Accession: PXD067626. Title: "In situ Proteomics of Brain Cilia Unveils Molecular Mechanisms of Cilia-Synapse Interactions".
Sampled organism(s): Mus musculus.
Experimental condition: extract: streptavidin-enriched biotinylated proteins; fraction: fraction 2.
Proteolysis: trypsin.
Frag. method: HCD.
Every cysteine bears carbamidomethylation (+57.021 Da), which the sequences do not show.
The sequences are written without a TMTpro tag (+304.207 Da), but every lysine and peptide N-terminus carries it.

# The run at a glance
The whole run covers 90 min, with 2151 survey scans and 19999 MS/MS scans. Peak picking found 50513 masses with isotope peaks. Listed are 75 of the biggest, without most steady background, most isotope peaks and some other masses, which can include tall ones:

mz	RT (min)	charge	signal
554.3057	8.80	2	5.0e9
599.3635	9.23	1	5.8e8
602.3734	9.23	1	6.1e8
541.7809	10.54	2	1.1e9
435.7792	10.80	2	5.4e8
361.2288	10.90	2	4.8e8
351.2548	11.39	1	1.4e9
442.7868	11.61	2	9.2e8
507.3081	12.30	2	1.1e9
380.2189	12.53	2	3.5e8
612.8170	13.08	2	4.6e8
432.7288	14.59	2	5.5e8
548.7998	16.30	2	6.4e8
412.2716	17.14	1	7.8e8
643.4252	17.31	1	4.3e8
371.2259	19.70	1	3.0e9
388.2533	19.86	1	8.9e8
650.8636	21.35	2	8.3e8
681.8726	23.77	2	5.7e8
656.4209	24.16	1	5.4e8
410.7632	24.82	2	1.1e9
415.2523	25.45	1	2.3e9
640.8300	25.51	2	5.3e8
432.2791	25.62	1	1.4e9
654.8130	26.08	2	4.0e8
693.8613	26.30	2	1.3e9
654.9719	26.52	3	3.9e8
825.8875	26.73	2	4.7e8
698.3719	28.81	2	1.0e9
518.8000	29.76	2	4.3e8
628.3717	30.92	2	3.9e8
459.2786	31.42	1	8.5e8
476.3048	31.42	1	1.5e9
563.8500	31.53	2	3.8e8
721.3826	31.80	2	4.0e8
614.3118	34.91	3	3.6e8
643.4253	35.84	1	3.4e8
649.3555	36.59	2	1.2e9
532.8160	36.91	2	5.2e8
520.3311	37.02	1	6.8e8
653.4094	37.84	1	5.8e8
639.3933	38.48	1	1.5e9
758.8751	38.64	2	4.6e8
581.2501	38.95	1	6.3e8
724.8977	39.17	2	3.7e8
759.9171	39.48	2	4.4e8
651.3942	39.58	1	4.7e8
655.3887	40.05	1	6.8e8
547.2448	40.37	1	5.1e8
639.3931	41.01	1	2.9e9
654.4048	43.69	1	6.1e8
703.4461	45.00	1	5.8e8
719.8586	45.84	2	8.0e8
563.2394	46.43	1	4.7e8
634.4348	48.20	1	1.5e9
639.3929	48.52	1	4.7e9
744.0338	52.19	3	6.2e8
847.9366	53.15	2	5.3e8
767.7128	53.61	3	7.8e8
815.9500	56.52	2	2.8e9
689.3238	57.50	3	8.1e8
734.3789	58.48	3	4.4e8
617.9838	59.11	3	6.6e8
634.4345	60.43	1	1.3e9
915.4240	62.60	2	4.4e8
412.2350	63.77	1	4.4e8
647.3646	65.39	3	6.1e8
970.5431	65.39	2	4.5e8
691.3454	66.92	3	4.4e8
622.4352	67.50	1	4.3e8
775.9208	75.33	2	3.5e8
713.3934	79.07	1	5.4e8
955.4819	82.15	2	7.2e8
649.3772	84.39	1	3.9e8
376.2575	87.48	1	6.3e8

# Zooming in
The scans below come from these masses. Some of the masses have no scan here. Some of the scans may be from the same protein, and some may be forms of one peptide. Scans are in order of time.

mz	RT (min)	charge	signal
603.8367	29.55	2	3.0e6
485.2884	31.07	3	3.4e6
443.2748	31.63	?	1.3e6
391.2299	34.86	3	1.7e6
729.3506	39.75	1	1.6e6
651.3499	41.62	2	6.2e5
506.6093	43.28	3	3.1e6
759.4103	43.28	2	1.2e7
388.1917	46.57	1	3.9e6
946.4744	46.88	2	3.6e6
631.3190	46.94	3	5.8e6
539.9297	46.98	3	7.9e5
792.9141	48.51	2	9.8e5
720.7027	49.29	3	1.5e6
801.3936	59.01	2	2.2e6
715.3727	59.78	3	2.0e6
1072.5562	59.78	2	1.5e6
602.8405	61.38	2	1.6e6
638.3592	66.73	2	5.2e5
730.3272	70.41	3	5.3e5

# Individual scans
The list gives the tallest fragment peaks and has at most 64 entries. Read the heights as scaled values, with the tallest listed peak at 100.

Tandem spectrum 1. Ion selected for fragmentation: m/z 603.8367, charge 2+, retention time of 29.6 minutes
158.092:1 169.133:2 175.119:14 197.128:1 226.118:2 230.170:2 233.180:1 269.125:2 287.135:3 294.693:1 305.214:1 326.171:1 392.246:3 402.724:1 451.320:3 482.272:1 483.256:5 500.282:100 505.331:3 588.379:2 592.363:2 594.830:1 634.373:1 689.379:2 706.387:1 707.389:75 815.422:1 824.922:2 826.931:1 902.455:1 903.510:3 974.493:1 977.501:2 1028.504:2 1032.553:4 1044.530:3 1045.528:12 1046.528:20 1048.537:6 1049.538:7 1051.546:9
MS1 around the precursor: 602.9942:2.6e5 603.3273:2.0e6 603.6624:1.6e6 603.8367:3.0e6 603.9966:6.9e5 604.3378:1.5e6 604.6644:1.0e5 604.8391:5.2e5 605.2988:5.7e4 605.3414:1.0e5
Peptide matches: {"SLSDPVER": "confident"}
From: Oxysterol-binding protein-related protein 1 (Osbpl1a, Q91XL9)
Labelled peaks: [(158.092, "y1-NH3"), (169.133, "int PV-CO"), (175.119, "y1"), (197.128, "int PV"), (287.135, "y2-NH3"), (305.214, "cleaved tag"), (326.171, "int PVE"), (392.246, "b1"), (482.272, "y4-H2O"), (483.256, "y4-NH3"), (500.282, "y4"), (505.331, "b2"), (592.363, "b3"), (594.830, "prec-H2O++"), (689.379, "b4-H2O"), (707.389, "b4"), (815.422, "y7"), (903.510, "b6"), (1032.553, "b7")]

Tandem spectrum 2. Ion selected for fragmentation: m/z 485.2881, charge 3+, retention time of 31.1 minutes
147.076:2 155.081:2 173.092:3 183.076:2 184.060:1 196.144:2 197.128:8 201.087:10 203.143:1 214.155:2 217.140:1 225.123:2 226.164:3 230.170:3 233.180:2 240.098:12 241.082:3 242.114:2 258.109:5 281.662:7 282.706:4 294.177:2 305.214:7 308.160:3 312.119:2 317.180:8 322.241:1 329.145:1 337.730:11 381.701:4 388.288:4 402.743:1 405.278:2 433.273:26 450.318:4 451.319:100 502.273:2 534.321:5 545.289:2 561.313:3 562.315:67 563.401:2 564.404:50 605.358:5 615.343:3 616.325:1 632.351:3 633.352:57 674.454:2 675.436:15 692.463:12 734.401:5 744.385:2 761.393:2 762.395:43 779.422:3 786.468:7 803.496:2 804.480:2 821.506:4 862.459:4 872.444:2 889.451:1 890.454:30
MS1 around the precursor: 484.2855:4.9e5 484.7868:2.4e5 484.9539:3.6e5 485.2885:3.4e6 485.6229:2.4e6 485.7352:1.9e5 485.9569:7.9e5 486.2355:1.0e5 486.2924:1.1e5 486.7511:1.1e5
Peptide matches: {"QEAEQLK": "confident"}
From: Guanine nucleotide-binding protein G(I)/G(S)/G(T) subunit beta-1 (Gnb1, P62874) (or a close relative)
Labelled peaks: [(173.092, "int EA-CO"), (183.076, "int EA-H2O"), (201.087, "int EA"), (226.164, "y1++"), (240.098, "int EQ-H2O"), (258.109, "int EQ"), (282.706, "y2++"), (305.214, "cleaved tag"), (329.145, "int AEQ"), (402.743, "y4-NH3++"), (405.278, "a1"), (433.273, "b1"), (451.319, "y1"), (534.321, "a2"), (545.289, "b2-NH3"), (562.315, "b2"), (564.404, "y2"), (605.358, "a3"), (615.343, "b3-H2O"), (616.325, "b3-NH3"), (633.352, "b3"), (674.454, "y3-H2O"), (675.436, "y3-NH3"), (692.463, "y3"), (734.401, "a4"), (744.385, "b4-H2O"), (762.395, "b4"), (803.496, "y4-H2O"), (804.480, "y4-NH3"), (821.506, "y4"), (862.459, "a5"), (872.444, "b5-H2O"), (890.454, "b5")]

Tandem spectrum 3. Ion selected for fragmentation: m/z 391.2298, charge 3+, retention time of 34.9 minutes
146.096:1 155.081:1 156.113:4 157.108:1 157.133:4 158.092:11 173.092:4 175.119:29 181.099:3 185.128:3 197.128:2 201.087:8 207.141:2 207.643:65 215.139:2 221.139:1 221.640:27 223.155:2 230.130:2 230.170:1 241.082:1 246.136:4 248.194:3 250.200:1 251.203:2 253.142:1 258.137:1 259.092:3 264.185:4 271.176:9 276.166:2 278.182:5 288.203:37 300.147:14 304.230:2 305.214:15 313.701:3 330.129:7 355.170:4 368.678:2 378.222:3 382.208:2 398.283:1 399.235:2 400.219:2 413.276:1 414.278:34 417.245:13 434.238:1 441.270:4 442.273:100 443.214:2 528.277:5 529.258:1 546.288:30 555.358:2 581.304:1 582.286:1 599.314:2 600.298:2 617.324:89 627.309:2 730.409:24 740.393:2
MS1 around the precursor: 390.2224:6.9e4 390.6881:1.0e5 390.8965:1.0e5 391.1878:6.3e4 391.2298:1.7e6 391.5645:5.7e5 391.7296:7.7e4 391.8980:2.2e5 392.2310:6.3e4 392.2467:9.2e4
Peptide matches: {"HIAEELR": "probable"}
From: Autophagy-related protein 16-1 (Atg16l1, Q8C0J2) (or a close relative)
Labelled peaks: [(157.108, "y1-H2O"), (157.133, "int IA-CO"), (158.092, "y1-NH3"), (173.092, "int AE-CO"), (175.119, "y1"), (185.128, "int IA"), (201.087, "int AE"), (221.640, "b1++"), (241.082, "int EE-H2O"), (259.092, "int EE"), (271.176, "y2-NH3"), (278.182, "b2++"), (288.203, "y2"), (305.214, "cleaved tag"), (313.701, "b3++"), (330.129, "int AEE"), (378.222, "b4++"), (399.235, "y3-H2O"), (400.219, "y3-NH3"), (414.278, "a1"), (417.245, "y3"), (442.273, "b1"), (443.214, "int IAEE"), (528.277, "y4-H2O"), (529.258, "y4-NH3"), (546.288, "y4"), (555.358, "b2"), (599.314, "y5-H2O"), (600.298, "y5-NH3"), (617.324, "y5"), (730.409, "y6")]

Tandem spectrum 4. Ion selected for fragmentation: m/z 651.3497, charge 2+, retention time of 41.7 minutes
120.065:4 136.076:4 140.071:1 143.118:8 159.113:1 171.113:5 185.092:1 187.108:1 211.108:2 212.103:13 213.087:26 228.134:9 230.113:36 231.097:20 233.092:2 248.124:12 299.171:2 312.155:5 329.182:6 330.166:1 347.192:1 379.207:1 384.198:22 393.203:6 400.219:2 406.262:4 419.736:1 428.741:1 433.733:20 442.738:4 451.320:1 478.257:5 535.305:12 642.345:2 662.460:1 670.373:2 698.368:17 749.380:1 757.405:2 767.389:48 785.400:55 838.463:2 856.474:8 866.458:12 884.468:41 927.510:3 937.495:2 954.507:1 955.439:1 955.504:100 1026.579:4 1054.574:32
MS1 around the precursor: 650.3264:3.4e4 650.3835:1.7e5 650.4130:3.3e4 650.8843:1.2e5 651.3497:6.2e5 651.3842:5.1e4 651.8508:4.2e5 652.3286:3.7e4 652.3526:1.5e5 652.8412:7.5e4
Peptide matches: {"TEYSVAVQT": "confident"}
From: Phytanoyl-CoA hydroxylase-interacting protein (Phyhip, Q8K0S0)
Labelled peaks: [(120.065, "y1"), (136.076, "imm. Y"), (143.118, "int VA-CO"), (159.113, "int SV-CO"), (171.113, "int VA"), (187.108, "int SV"), (228.134, "int VQ"), (230.113, "y2-H2O"), (231.097, "y2-NH3"), (248.124, "y2"), (299.171, "int AVQ"), (329.182, "y3-H2O"), (330.166, "y3-NH3"), (347.192, "y3"), (400.219, "y4-H2O"), (406.262, "b1"), (535.305, "b2"), (642.345, "prec-H2O++"), (670.373, "a3"), (698.368, "b3"), (749.380, "y7-H2O"), (757.405, "a4"), (767.389, "y7"), (785.400, "b4"), (856.474, "a5"), (866.458, "b5-H2O"), (884.468, "b5"), (927.510, "a6"), (937.495, "b6-H2O"), (955.504, "b6"), (1026.579, "a7"), (1054.574, "b7")]

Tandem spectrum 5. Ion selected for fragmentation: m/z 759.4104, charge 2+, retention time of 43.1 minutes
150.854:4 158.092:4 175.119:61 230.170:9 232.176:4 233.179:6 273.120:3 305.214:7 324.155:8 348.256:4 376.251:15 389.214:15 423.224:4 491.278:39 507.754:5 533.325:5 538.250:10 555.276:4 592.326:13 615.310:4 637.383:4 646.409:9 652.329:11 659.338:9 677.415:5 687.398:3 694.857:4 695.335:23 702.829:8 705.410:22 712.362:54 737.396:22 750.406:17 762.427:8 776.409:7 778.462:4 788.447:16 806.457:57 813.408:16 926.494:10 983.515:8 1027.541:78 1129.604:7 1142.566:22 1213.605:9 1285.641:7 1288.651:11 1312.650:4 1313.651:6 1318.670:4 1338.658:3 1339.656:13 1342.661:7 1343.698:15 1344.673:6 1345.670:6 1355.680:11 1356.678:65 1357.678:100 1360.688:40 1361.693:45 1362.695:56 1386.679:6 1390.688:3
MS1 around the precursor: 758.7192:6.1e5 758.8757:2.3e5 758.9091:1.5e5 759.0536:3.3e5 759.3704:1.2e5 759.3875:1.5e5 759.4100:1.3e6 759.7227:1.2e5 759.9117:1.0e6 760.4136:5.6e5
Peptide matches: {"ADTLTPPEVDR": "confident"}
From: Septin-4 (Septin4, P28661)
Labelled peaks: [(158.092, "y1-NH3"), (175.119, "y1"), (273.120, "y2-NH3"), (305.214, "cleaved tag"), (324.155, "int PPE"), (348.256, "a1"), (376.251, "b1"), (389.214, "y3"), (423.224, "int PPEV"), (491.278, "b2"), (538.250, "int PPEVD"), (592.326, "b3"), (615.310, "y5"), (677.415, "a4"), (687.398, "b4-H2O"), (695.335, "y6-NH3"), (705.410, "b4"), (712.362, "y6"), (750.406, "prec-H2O++"), (778.462, "a5"), (788.447, "b5-H2O"), (806.457, "b5"), (813.408, "y7"), (926.494, "y8"), (1027.541, "y9"), (1129.604, "b8"), (1142.566, "y10"), (1343.698, "b10")]

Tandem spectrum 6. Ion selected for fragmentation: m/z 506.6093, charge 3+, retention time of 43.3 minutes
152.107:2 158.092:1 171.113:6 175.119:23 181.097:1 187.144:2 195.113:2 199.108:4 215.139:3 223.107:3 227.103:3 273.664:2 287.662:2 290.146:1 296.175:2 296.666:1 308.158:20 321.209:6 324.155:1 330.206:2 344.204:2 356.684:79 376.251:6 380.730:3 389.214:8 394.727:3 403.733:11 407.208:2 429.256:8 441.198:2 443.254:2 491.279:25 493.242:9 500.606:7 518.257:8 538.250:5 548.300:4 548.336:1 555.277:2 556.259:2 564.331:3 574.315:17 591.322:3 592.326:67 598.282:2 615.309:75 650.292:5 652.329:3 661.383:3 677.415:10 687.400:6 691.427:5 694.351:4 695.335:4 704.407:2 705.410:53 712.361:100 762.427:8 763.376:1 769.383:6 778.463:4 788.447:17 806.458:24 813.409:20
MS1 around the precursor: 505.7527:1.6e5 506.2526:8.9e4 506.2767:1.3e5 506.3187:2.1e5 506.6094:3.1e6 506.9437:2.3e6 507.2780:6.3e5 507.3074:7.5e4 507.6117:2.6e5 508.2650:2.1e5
The same neutral mass as scan 5, at another charge and at about the same time. Shared peaks include scan 5's b3, b4, b5, y1, y3, y5, y6 and y7.
Peptide matches: {"ADTLTPPEVDR": "confident"}
From: Septin-4 (Septin4, P28661)
Labelled peaks: [(158.092, "y1-NH3"), (171.113, "int TP-CO"), (175.119, "y1"), (181.097, "int TP-H2O"), (187.144, "int TL-CO"), (195.113, "y3++"), (199.108, "int TP"), (215.139, "int TL"), (227.103, "int PE"), (290.146, "y2"), (308.158, "y5++"), (324.155, "int PPE"), (356.684, "y6++"), (376.251, "b1"), (389.214, "y3"), (407.208, "y7++"), (441.198, "int PEVD"), (491.279, "b2"), (500.606, "prec-H2O+++"), (518.257, "y4"), (538.250, "int PPEVD"), (564.331, "a3"), (574.315, "b3-H2O"), (592.326, "b3"), (598.282, "y5-NH3"), (615.309, "y5"), (677.415, "a4"), (687.400, "b4-H2O"), (694.351, "y6-H2O"), (695.335, "y6-NH3"), (705.410, "b4"), (712.361, "y6"), (778.463, "a5"), (788.447, "b5-H2O"), (806.458, "b5"), (813.409, "y7")]

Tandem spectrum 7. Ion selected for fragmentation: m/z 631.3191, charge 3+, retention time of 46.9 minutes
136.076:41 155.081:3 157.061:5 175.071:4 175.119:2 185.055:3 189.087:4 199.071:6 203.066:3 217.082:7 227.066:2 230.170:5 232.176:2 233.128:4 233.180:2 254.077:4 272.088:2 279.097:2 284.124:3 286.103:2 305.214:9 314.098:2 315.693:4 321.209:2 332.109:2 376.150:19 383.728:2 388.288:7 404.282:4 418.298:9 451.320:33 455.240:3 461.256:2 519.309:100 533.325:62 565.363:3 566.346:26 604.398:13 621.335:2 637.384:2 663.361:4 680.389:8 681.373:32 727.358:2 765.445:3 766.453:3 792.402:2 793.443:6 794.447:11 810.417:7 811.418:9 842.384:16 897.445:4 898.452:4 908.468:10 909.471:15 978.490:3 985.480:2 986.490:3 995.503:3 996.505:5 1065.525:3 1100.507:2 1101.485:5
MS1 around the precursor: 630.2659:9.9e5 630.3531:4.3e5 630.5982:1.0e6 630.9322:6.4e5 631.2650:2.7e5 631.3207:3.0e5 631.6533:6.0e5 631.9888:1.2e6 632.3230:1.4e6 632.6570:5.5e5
Peptide matches: {"LDPYDSSEDDK": "confident"}
From: Septin-4 (Septin4, P28661)
Labelled peaks: [(136.076, "imm. Y"), (157.061, "int SS-H2O"), (175.071, "int SS"), (185.055, "int DS-H2O"), (189.087, "int SE-CO"), (199.071, "int SE-H2O"), (203.066, "int DS"), (217.082, "int SE"), (279.097, "int YD"), (305.214, "cleaved tag"), (314.098, "int SED-H2O"), (332.109, "int SED"), (376.150, "int DPY"), (418.298, "b1"), (451.320, "y1"), (533.325, "b2"), (566.346, "y2"), (663.361, "y3-H2O"), (681.373, "y3"), (765.445, "a4"), (792.402, "y4-H2O"), (793.443, "b4"), (810.417, "y4"), (897.445, "y5"), (898.452, "y5 isotope"), (908.468, "b5"), (995.503, "b6")]

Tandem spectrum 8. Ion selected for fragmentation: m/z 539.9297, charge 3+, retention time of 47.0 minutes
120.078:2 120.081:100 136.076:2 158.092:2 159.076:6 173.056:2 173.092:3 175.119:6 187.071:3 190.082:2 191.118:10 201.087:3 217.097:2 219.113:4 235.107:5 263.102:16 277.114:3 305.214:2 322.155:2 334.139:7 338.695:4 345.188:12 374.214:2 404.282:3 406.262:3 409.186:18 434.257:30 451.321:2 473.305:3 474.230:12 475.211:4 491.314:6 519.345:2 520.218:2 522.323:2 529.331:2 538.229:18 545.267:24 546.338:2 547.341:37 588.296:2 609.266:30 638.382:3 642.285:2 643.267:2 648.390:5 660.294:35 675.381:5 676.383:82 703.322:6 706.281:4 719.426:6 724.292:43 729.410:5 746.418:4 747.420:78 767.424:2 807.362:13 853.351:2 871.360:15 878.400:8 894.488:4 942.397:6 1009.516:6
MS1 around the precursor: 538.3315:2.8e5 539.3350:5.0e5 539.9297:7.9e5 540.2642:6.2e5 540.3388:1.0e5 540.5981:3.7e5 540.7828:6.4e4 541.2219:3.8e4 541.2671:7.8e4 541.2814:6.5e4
Peptide matches: {"EIEAFDAESM(+15.99)R": "confident"}
From: Isoform 2 of Serine/threonine-protein kinase TAO2 (Taok2, Q6ZQ29-2) (or a close relative)
Labelled peaks: [(120.081, "imm. F"), (158.092, "y1-NH3"), (159.076, "int DA-CO"), (173.092, "int EA-CO"), (175.119, "y1"), (187.071, "int DA"), (191.118, "int AF-CO"), (201.087, "int EA"), (219.113, "int AF"), (235.107, "int FD-CO"), (263.102, "int FD"), (305.214, "cleaved tag"), (322.155, "y2"), (334.139, "int AFD"), (345.188, "y3-CH4SO"), (406.262, "a1"), (409.186, "y3"), (434.257, "b1"), (474.230, "y4-CH4SO"), (519.345, "a2"), (520.218, "y4-H2O"), (529.331, "b2-H2O"), (538.229, "y4"), (545.267, "y5-CH4SO"), (547.341, "b2"), (609.266, "y5"), (648.390, "a3"), (660.294, "y6-CH4SO"), (676.383, "b3"), (706.281, "y6-H2O"), (719.426, "a4"), (724.292, "y6"), (729.410, "b4-H2O"), (747.420, "b4"), (807.362, "y7-CH4SO"), (853.351, "y7-H2O"), (871.360, "y7"), (878.400, "y8-CH4SO"), (894.488, "b5"), (942.397, "y8"), (1009.516, "b6")]

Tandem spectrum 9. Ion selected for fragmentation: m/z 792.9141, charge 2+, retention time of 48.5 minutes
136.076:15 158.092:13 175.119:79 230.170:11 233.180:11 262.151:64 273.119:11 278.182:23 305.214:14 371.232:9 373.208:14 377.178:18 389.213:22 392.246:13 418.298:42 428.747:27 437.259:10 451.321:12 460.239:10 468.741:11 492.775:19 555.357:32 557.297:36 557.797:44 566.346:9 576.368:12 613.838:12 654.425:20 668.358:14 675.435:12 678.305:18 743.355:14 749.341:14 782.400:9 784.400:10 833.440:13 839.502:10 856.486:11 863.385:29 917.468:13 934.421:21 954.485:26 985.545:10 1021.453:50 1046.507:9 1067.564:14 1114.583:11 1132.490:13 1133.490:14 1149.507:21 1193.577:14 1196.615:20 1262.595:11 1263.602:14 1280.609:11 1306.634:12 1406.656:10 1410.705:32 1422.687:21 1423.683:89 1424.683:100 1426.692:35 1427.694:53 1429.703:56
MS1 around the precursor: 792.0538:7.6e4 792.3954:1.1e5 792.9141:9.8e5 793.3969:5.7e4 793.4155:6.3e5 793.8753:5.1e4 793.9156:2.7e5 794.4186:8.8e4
Peptide matches: {"SFENTAIEVDR": "confident"}
From: Sodium-dependent proline transporter (Slc6a7, Q6PGE7)
Labelled peaks: [(158.092, "y1-NH3"), (175.119, "y1"), (273.119, "y2-NH3"), (305.214, "cleaved tag"), (389.213, "y3"), (392.246, "b1"), (668.358, "b3"), (782.400, "b4"), (784.400, "prec-NH3++"), (917.468, "y8"), (954.485, "b6"), (1046.507, "y9"), (1067.564, "b7"), (1193.577, "y10"), (1196.615, "b8"), (1410.705, "b10")]

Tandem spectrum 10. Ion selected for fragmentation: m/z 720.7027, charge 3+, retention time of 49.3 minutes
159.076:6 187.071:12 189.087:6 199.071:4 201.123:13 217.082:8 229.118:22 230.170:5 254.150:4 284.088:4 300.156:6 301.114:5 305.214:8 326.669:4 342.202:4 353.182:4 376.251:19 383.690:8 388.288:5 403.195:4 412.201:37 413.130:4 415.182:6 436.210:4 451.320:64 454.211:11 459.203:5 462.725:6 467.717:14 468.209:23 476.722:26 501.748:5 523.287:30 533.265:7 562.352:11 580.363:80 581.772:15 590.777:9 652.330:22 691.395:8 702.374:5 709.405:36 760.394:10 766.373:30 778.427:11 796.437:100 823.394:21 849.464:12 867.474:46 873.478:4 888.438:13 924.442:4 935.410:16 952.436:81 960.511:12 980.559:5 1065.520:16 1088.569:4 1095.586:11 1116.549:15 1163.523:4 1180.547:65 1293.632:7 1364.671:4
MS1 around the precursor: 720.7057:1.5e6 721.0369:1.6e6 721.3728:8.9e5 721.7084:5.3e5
Peptide matches: {"AM(+15.99)ENGEIDLASEEK": "confident"}
From: Oxysterol-binding protein-related protein 1 (Osbpl1a, Q91XL9)
Labelled peaks: [(159.076, "int AS"), (187.071, "int GE"), (189.087, "int SE-CO"), (199.071, "int SE-H2O"), (201.123, "int ID-CO"), (217.082, "int SE"), (229.118, "int ID"), (300.156, "int GEI"), (301.114, "int ENG"), (305.214, "cleaved tag"), (342.202, "int IDL"), (376.251, "b1"), (415.182, "int GEID"), (451.320, "y1"), (523.287, "b2"), (562.352, "y2-H2O"), (580.363, "y2"), (652.330, "b3"), (691.395, "y3-H2O"), (702.374, "b4-CH4SO"), (709.405, "y3"), (766.373, "b4"), (778.427, "y4-H2O"), (796.437, "y4"), (823.394, "b5"), (849.464, "y5-H2O"), (867.474, "y5"), (888.438, "b6-CH4SO"), (924.442, "a6"), (935.410, "b6-NH3"), (952.436, "b6"), (980.559, "y6"), (1065.520, "b7"), (1095.586, "y7"), (1116.549, "b8-CH4SO"), (1163.523, "b8-NH3"), (1180.547, "b8"), (1293.632, "b9"), (1364.671, "b10")]

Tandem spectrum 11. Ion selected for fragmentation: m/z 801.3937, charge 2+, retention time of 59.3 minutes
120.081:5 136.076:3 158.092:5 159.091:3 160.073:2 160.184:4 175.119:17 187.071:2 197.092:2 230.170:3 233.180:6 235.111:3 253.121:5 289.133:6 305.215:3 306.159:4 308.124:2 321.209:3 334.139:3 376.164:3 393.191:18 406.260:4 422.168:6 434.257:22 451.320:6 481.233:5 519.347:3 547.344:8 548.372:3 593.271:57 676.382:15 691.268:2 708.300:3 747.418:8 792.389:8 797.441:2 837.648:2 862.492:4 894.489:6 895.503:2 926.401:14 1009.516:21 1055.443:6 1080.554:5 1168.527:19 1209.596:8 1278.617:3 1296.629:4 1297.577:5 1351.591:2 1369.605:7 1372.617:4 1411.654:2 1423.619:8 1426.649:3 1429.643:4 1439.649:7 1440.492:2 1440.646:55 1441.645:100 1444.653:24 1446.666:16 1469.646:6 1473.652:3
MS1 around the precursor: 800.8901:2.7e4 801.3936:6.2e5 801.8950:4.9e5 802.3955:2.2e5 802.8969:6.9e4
Against scan 8, the neutral mass is about 15.99 Da lighter. Recurring here: scan 8's b1, b2, b3, b4, b5, b6 and y1. Moved by the same mass: scan 8's y2 to 306.159, y3 to 393.191, y5 to 593.271, y6 to 708.300, y8 to 926.401.
Peptide matches: {"EIEAFDAESMR": "confident"}
From: Isoform 2 of Serine/threonine-protein kinase TAO2 (Taok2, Q6ZQ29-2) (or a close relative)
Labelled peaks: [(120.081, "imm. F"), (158.092, "y1-NH3"), (175.119, "y1"), (187.071, "int DA"), (289.133, "y2-NH3"), (305.215, "cleaved tag"), (306.159, "y2"), (334.139, "int AFD"), (376.164, "y3-NH3"), (393.191, "y3"), (406.260, "a1"), (434.257, "b1"), (519.347, "a2"), (547.344, "b2"), (593.271, "y5"), (676.382, "b3"), (691.268, "y6-NH3"), (708.300, "y6"), (747.418, "b4"), (792.389, "prec-H2O++"), (894.489, "b5"), (926.401, "y8"), (1009.516, "b6"), (1055.443, "y9"), (1080.554, "b7"), (1168.527, "y10"), (1209.596, "b8"), (1278.617, "b9-H2O"), (1296.629, "b9")]

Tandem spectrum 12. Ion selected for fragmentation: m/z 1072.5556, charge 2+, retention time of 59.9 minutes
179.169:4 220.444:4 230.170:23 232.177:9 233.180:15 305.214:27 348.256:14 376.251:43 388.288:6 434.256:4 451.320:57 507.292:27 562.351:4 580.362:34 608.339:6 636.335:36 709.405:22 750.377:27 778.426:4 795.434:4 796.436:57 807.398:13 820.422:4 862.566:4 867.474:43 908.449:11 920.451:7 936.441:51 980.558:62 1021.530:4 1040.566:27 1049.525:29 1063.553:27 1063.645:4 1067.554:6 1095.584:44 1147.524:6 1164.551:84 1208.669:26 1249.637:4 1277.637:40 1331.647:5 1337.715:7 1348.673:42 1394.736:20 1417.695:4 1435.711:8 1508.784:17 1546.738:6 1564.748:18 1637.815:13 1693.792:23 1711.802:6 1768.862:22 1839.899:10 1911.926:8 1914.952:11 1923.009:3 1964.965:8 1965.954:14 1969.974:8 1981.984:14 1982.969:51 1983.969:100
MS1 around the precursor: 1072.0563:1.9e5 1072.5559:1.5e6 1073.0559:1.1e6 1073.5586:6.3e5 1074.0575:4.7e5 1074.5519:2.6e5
Relative to scan 10, the neutral mass is about 15.99 Da lighter. Recurring here: that scan's b1, y1, y2, y3, y4, y5, y6 and y7. Shifted by that mass: that scan's b2 to 507.292, b3 to 636.335, b4 to 750.377, b5 to 807.398, b6 to 936.441.
Peptide matches: {"AMENGEIDLASEEK": "confident"}
From: Oxysterol-binding protein-related protein 1 (Osbpl1a, Q91XL9)
Labelled peaks: [(305.214, "cleaved tag"), (348.256, "a1"), (376.251, "b1"), (451.320, "y1"), (507.292, "b2"), (562.351, "y2-H2O"), (580.362, "y2"), (608.339, "a3"), (636.335, "b3"), (709.405, "y3"), (750.377, "b4"), (778.426, "y4-H2O"), (796.436, "y4"), (807.398, "b5"), (867.474, "y5"), (908.449, "a6"), (936.441, "b6"), (980.558, "y6"), (1021.530, "a7"), (1049.525, "b7"), (1063.553, "prec-H2O++"), (1095.584, "y7"), (1147.524, "b8-NH3"), (1164.551, "b8"), (1208.669, "y8"), (1249.637, "a9"), (1277.637, "b9"), (1331.647, "b10-NH3"), (1337.715, "y9"), (1348.673, "b10"), (1394.736, "y10"), (1417.695, "b11-H2O"), (1435.711, "b11"), (1508.784, "y11"), (1546.738, "b12-H2O"), (1564.748, "b12"), (1637.815, "y12"), (1693.792, "b13"), (1768.862, "y13")]

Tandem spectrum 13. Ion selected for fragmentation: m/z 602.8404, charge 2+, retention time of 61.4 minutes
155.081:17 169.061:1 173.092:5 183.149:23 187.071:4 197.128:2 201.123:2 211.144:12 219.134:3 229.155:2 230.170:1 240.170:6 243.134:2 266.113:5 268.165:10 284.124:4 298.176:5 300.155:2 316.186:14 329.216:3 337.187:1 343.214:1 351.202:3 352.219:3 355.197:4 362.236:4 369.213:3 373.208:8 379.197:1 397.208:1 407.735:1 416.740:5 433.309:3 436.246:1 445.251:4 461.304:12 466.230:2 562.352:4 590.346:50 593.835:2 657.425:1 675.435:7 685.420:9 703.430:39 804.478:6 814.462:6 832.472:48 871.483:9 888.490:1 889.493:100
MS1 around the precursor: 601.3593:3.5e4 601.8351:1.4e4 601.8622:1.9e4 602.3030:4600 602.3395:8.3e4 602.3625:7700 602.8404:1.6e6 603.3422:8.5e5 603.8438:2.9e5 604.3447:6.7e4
Peptide matches: {"GVEIEGPLS": "confident"}
From: Proteasome subunit beta type-4 (Psmb4, P99026)
Labelled peaks: [(155.081, "int GP"), (169.061, "int EG-H2O"), (183.149, "int PL-CO"), (187.071, "int EG"), (201.123, "y2-H2O"), (211.144, "int PL"), (219.134, "y2"), (243.134, "int EI"), (266.113, "int EGP-H2O"), (268.165, "int GPL"), (284.124, "int EGP"), (298.176, "y3-H2O"), (300.155, "int IEG"), (316.186, "y3"), (355.197, "y4-H2O"), (362.236, "b1"), (373.208, "y4"), (397.208, "int IEGP"), (433.309, "a2"), (461.304, "b2"), (562.352, "a3"), (590.346, "b3"), (593.835, "prec-H2O++"), (675.435, "a4"), (685.420, "b4-H2O"), (703.430, "b4"), (804.478, "a5"), (814.462, "b5-H2O"), (832.472, "b5"), (871.483, "b6-H2O"), (889.493, "b6")]

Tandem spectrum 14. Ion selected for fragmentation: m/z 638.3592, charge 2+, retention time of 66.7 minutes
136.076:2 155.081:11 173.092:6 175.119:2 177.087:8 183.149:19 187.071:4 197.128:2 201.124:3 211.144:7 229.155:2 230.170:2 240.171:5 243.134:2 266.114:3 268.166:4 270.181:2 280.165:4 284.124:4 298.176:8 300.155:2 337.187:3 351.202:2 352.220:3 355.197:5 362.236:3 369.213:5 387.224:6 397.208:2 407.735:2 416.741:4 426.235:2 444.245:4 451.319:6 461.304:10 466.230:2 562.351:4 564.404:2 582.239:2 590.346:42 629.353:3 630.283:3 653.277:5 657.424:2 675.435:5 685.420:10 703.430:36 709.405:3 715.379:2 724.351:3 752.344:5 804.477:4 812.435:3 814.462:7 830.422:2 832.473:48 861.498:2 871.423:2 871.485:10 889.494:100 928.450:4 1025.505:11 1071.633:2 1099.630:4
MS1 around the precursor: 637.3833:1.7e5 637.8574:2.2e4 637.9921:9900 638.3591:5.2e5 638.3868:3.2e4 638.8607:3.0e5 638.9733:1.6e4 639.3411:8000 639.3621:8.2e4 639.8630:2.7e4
Relative to scan 13, this peptide measures about 71.04 Da heavier. The peaks in common include scan 13's b1, b2, b3, b4, b5 and b6. Moved by the same mass: scan 13's y3 to 387.224 (y4 here), y4 to 444.245 (y5 here).
Peptide matches: {"GVEIEGPLSA": "confident"}
From: Proteasome subunit beta type-4 (Psmb4, P99026)
Labelled peaks: [(155.081, "int GP"), (177.087, "y2"), (183.149, "int PL-CO"), (187.071, "int EG"), (201.124, "int LS"), (211.144, "int PL"), (243.134, "int EI"), (266.114, "int EGP-H2O"), (268.166, "int GPL"), (280.165, "int PLS-H2O"), (284.124, "int EGP"), (298.176, "int PLS"), (300.155, "int IEG"), (355.197, "int GPLS"), (362.236, "b1"), (369.213, "y4-H2O"), (387.224, "y4"), (397.208, "int IEGP"), (426.235, "y5-H2O"), (444.245, "y5"), (461.304, "b2"), (562.351, "a3"), (590.346, "b3"), (629.353, "prec-H2O++"), (675.435, "a4"), (685.420, "b4-H2O"), (703.430, "b4"), (804.477, "a5"), (814.462, "b5-H2O"), (832.473, "b5"), (861.498, "a6"), (871.485, "b6-H2O"), (889.494, "b6"), (1071.633, "a8"), (1099.630, "b8")]

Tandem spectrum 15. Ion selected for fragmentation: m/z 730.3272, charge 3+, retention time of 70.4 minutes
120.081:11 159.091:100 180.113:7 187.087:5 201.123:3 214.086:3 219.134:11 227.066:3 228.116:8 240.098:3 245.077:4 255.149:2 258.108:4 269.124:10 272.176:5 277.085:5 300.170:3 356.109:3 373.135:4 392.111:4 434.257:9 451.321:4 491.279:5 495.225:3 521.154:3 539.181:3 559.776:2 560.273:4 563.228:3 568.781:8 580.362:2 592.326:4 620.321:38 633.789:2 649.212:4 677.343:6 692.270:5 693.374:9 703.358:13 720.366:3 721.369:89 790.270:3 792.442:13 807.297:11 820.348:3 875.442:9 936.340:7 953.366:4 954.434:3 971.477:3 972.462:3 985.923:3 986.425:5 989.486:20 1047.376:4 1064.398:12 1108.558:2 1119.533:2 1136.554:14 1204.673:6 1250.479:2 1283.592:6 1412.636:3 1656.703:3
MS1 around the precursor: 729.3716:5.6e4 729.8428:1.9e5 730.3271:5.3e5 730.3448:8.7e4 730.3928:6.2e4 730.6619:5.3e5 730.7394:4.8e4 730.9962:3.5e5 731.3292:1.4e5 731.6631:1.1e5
Peptide matches: {"EGETPGNFM(+15.99)EDEQWLS": "confident"}
From: Testican-2 (Spock2, Q9ER58)
Labelled peaks: [(120.081, "imm. F"), (159.091, "imm. W"), (201.123, "y2-H2O"), (219.134, "y2"), (227.066, "int ED-H2O"), (240.098, "int EQ-H2O"), (245.077, "int ED"), (258.108, "int EQ"), (269.124, "int PGN"), (272.176, "int WL-CO"), (277.085, "int M(+15.99)E"), (300.170, "int WL"), (373.135, "int DEQ"), (392.111, "int M(+15.99)ED"), (434.257, "b1"), (491.279, "b2"), (521.154, "int M(+15.99)EDE"), (539.181, "int FM(+15.99)ED"), (563.228, "int PGNFM(+15.99)"), (592.326, "a3"), (620.321, "b3"), (692.270, "int PGNFM(+15.99)E"), (693.374, "a4"), (703.358, "b4-H2O"), (721.369, "b4"), (875.442, "b6"), (971.477, "b7-H2O"), (972.462, "b7-NH3"), (989.486, "b7"), (1108.558, "a8"), (1119.533, "b8-NH3"), (1136.554, "b8"), (1283.592, "b9"), (1412.636, "b10"), (1656.703, "b12")]

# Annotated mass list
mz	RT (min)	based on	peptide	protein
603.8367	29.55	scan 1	SLSDPVER	Osbpl1a
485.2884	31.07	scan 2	QEAEQLK	Gnb1 (or a close relative)
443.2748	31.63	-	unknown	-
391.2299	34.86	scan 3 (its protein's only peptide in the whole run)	HIAEELR	Atg16l1 (or a close relative) (rests on one peptide)
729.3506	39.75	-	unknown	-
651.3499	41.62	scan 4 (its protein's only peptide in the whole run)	TEYSVAVQT	Phyhip (rests on one peptide)
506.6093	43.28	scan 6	ADTLTPPEVDR	Septin4
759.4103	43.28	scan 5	ADTLTPPEVDR	Septin4
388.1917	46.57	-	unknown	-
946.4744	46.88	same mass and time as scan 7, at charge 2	LDPYDSSEDDK	Septin4
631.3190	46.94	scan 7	LDPYDSSEDDK	Septin4
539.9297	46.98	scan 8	EIEAFDAESM(+15.99)R	Taok2 (or a close relative)
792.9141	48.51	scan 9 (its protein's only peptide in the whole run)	SFENTAIEVDR	Slc6a7 (rests on one peptide)
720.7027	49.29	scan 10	AM(+15.99)ENGEIDLASEEK	Osbpl1a
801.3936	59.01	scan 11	EIEAFDAESMR	Taok2 (or a close relative)
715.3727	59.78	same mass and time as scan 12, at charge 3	AMENGEIDLASEEK	Osbpl1a
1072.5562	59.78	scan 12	AMENGEIDLASEEK	Osbpl1a
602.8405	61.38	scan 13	GVEIEGPLS	Psmb4
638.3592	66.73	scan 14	GVEIEGPLSA	Psmb4
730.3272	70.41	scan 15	EGETPGNFM(+15.99)EDEQWLS	Spock2

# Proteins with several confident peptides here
- Scans 1, 10 and 12: 2 peptides of Oxysterol-binding protein-related protein 1 (Osbpl1a, Q91XL9). These scans cover residues 595-602 and 880-893 of its 950 residues.
- Scans 5, 6 and 7: 2 peptides of Septin-4 (Septin4, P28661). These scans cover residues 112-122 and 291-301 of its 478 residues.
- Scans 13 and 14: 2 peptides of Proteasome subunit beta type-4 (Psmb4, P99026). These scans cover residues 241-250 of its 264 residues.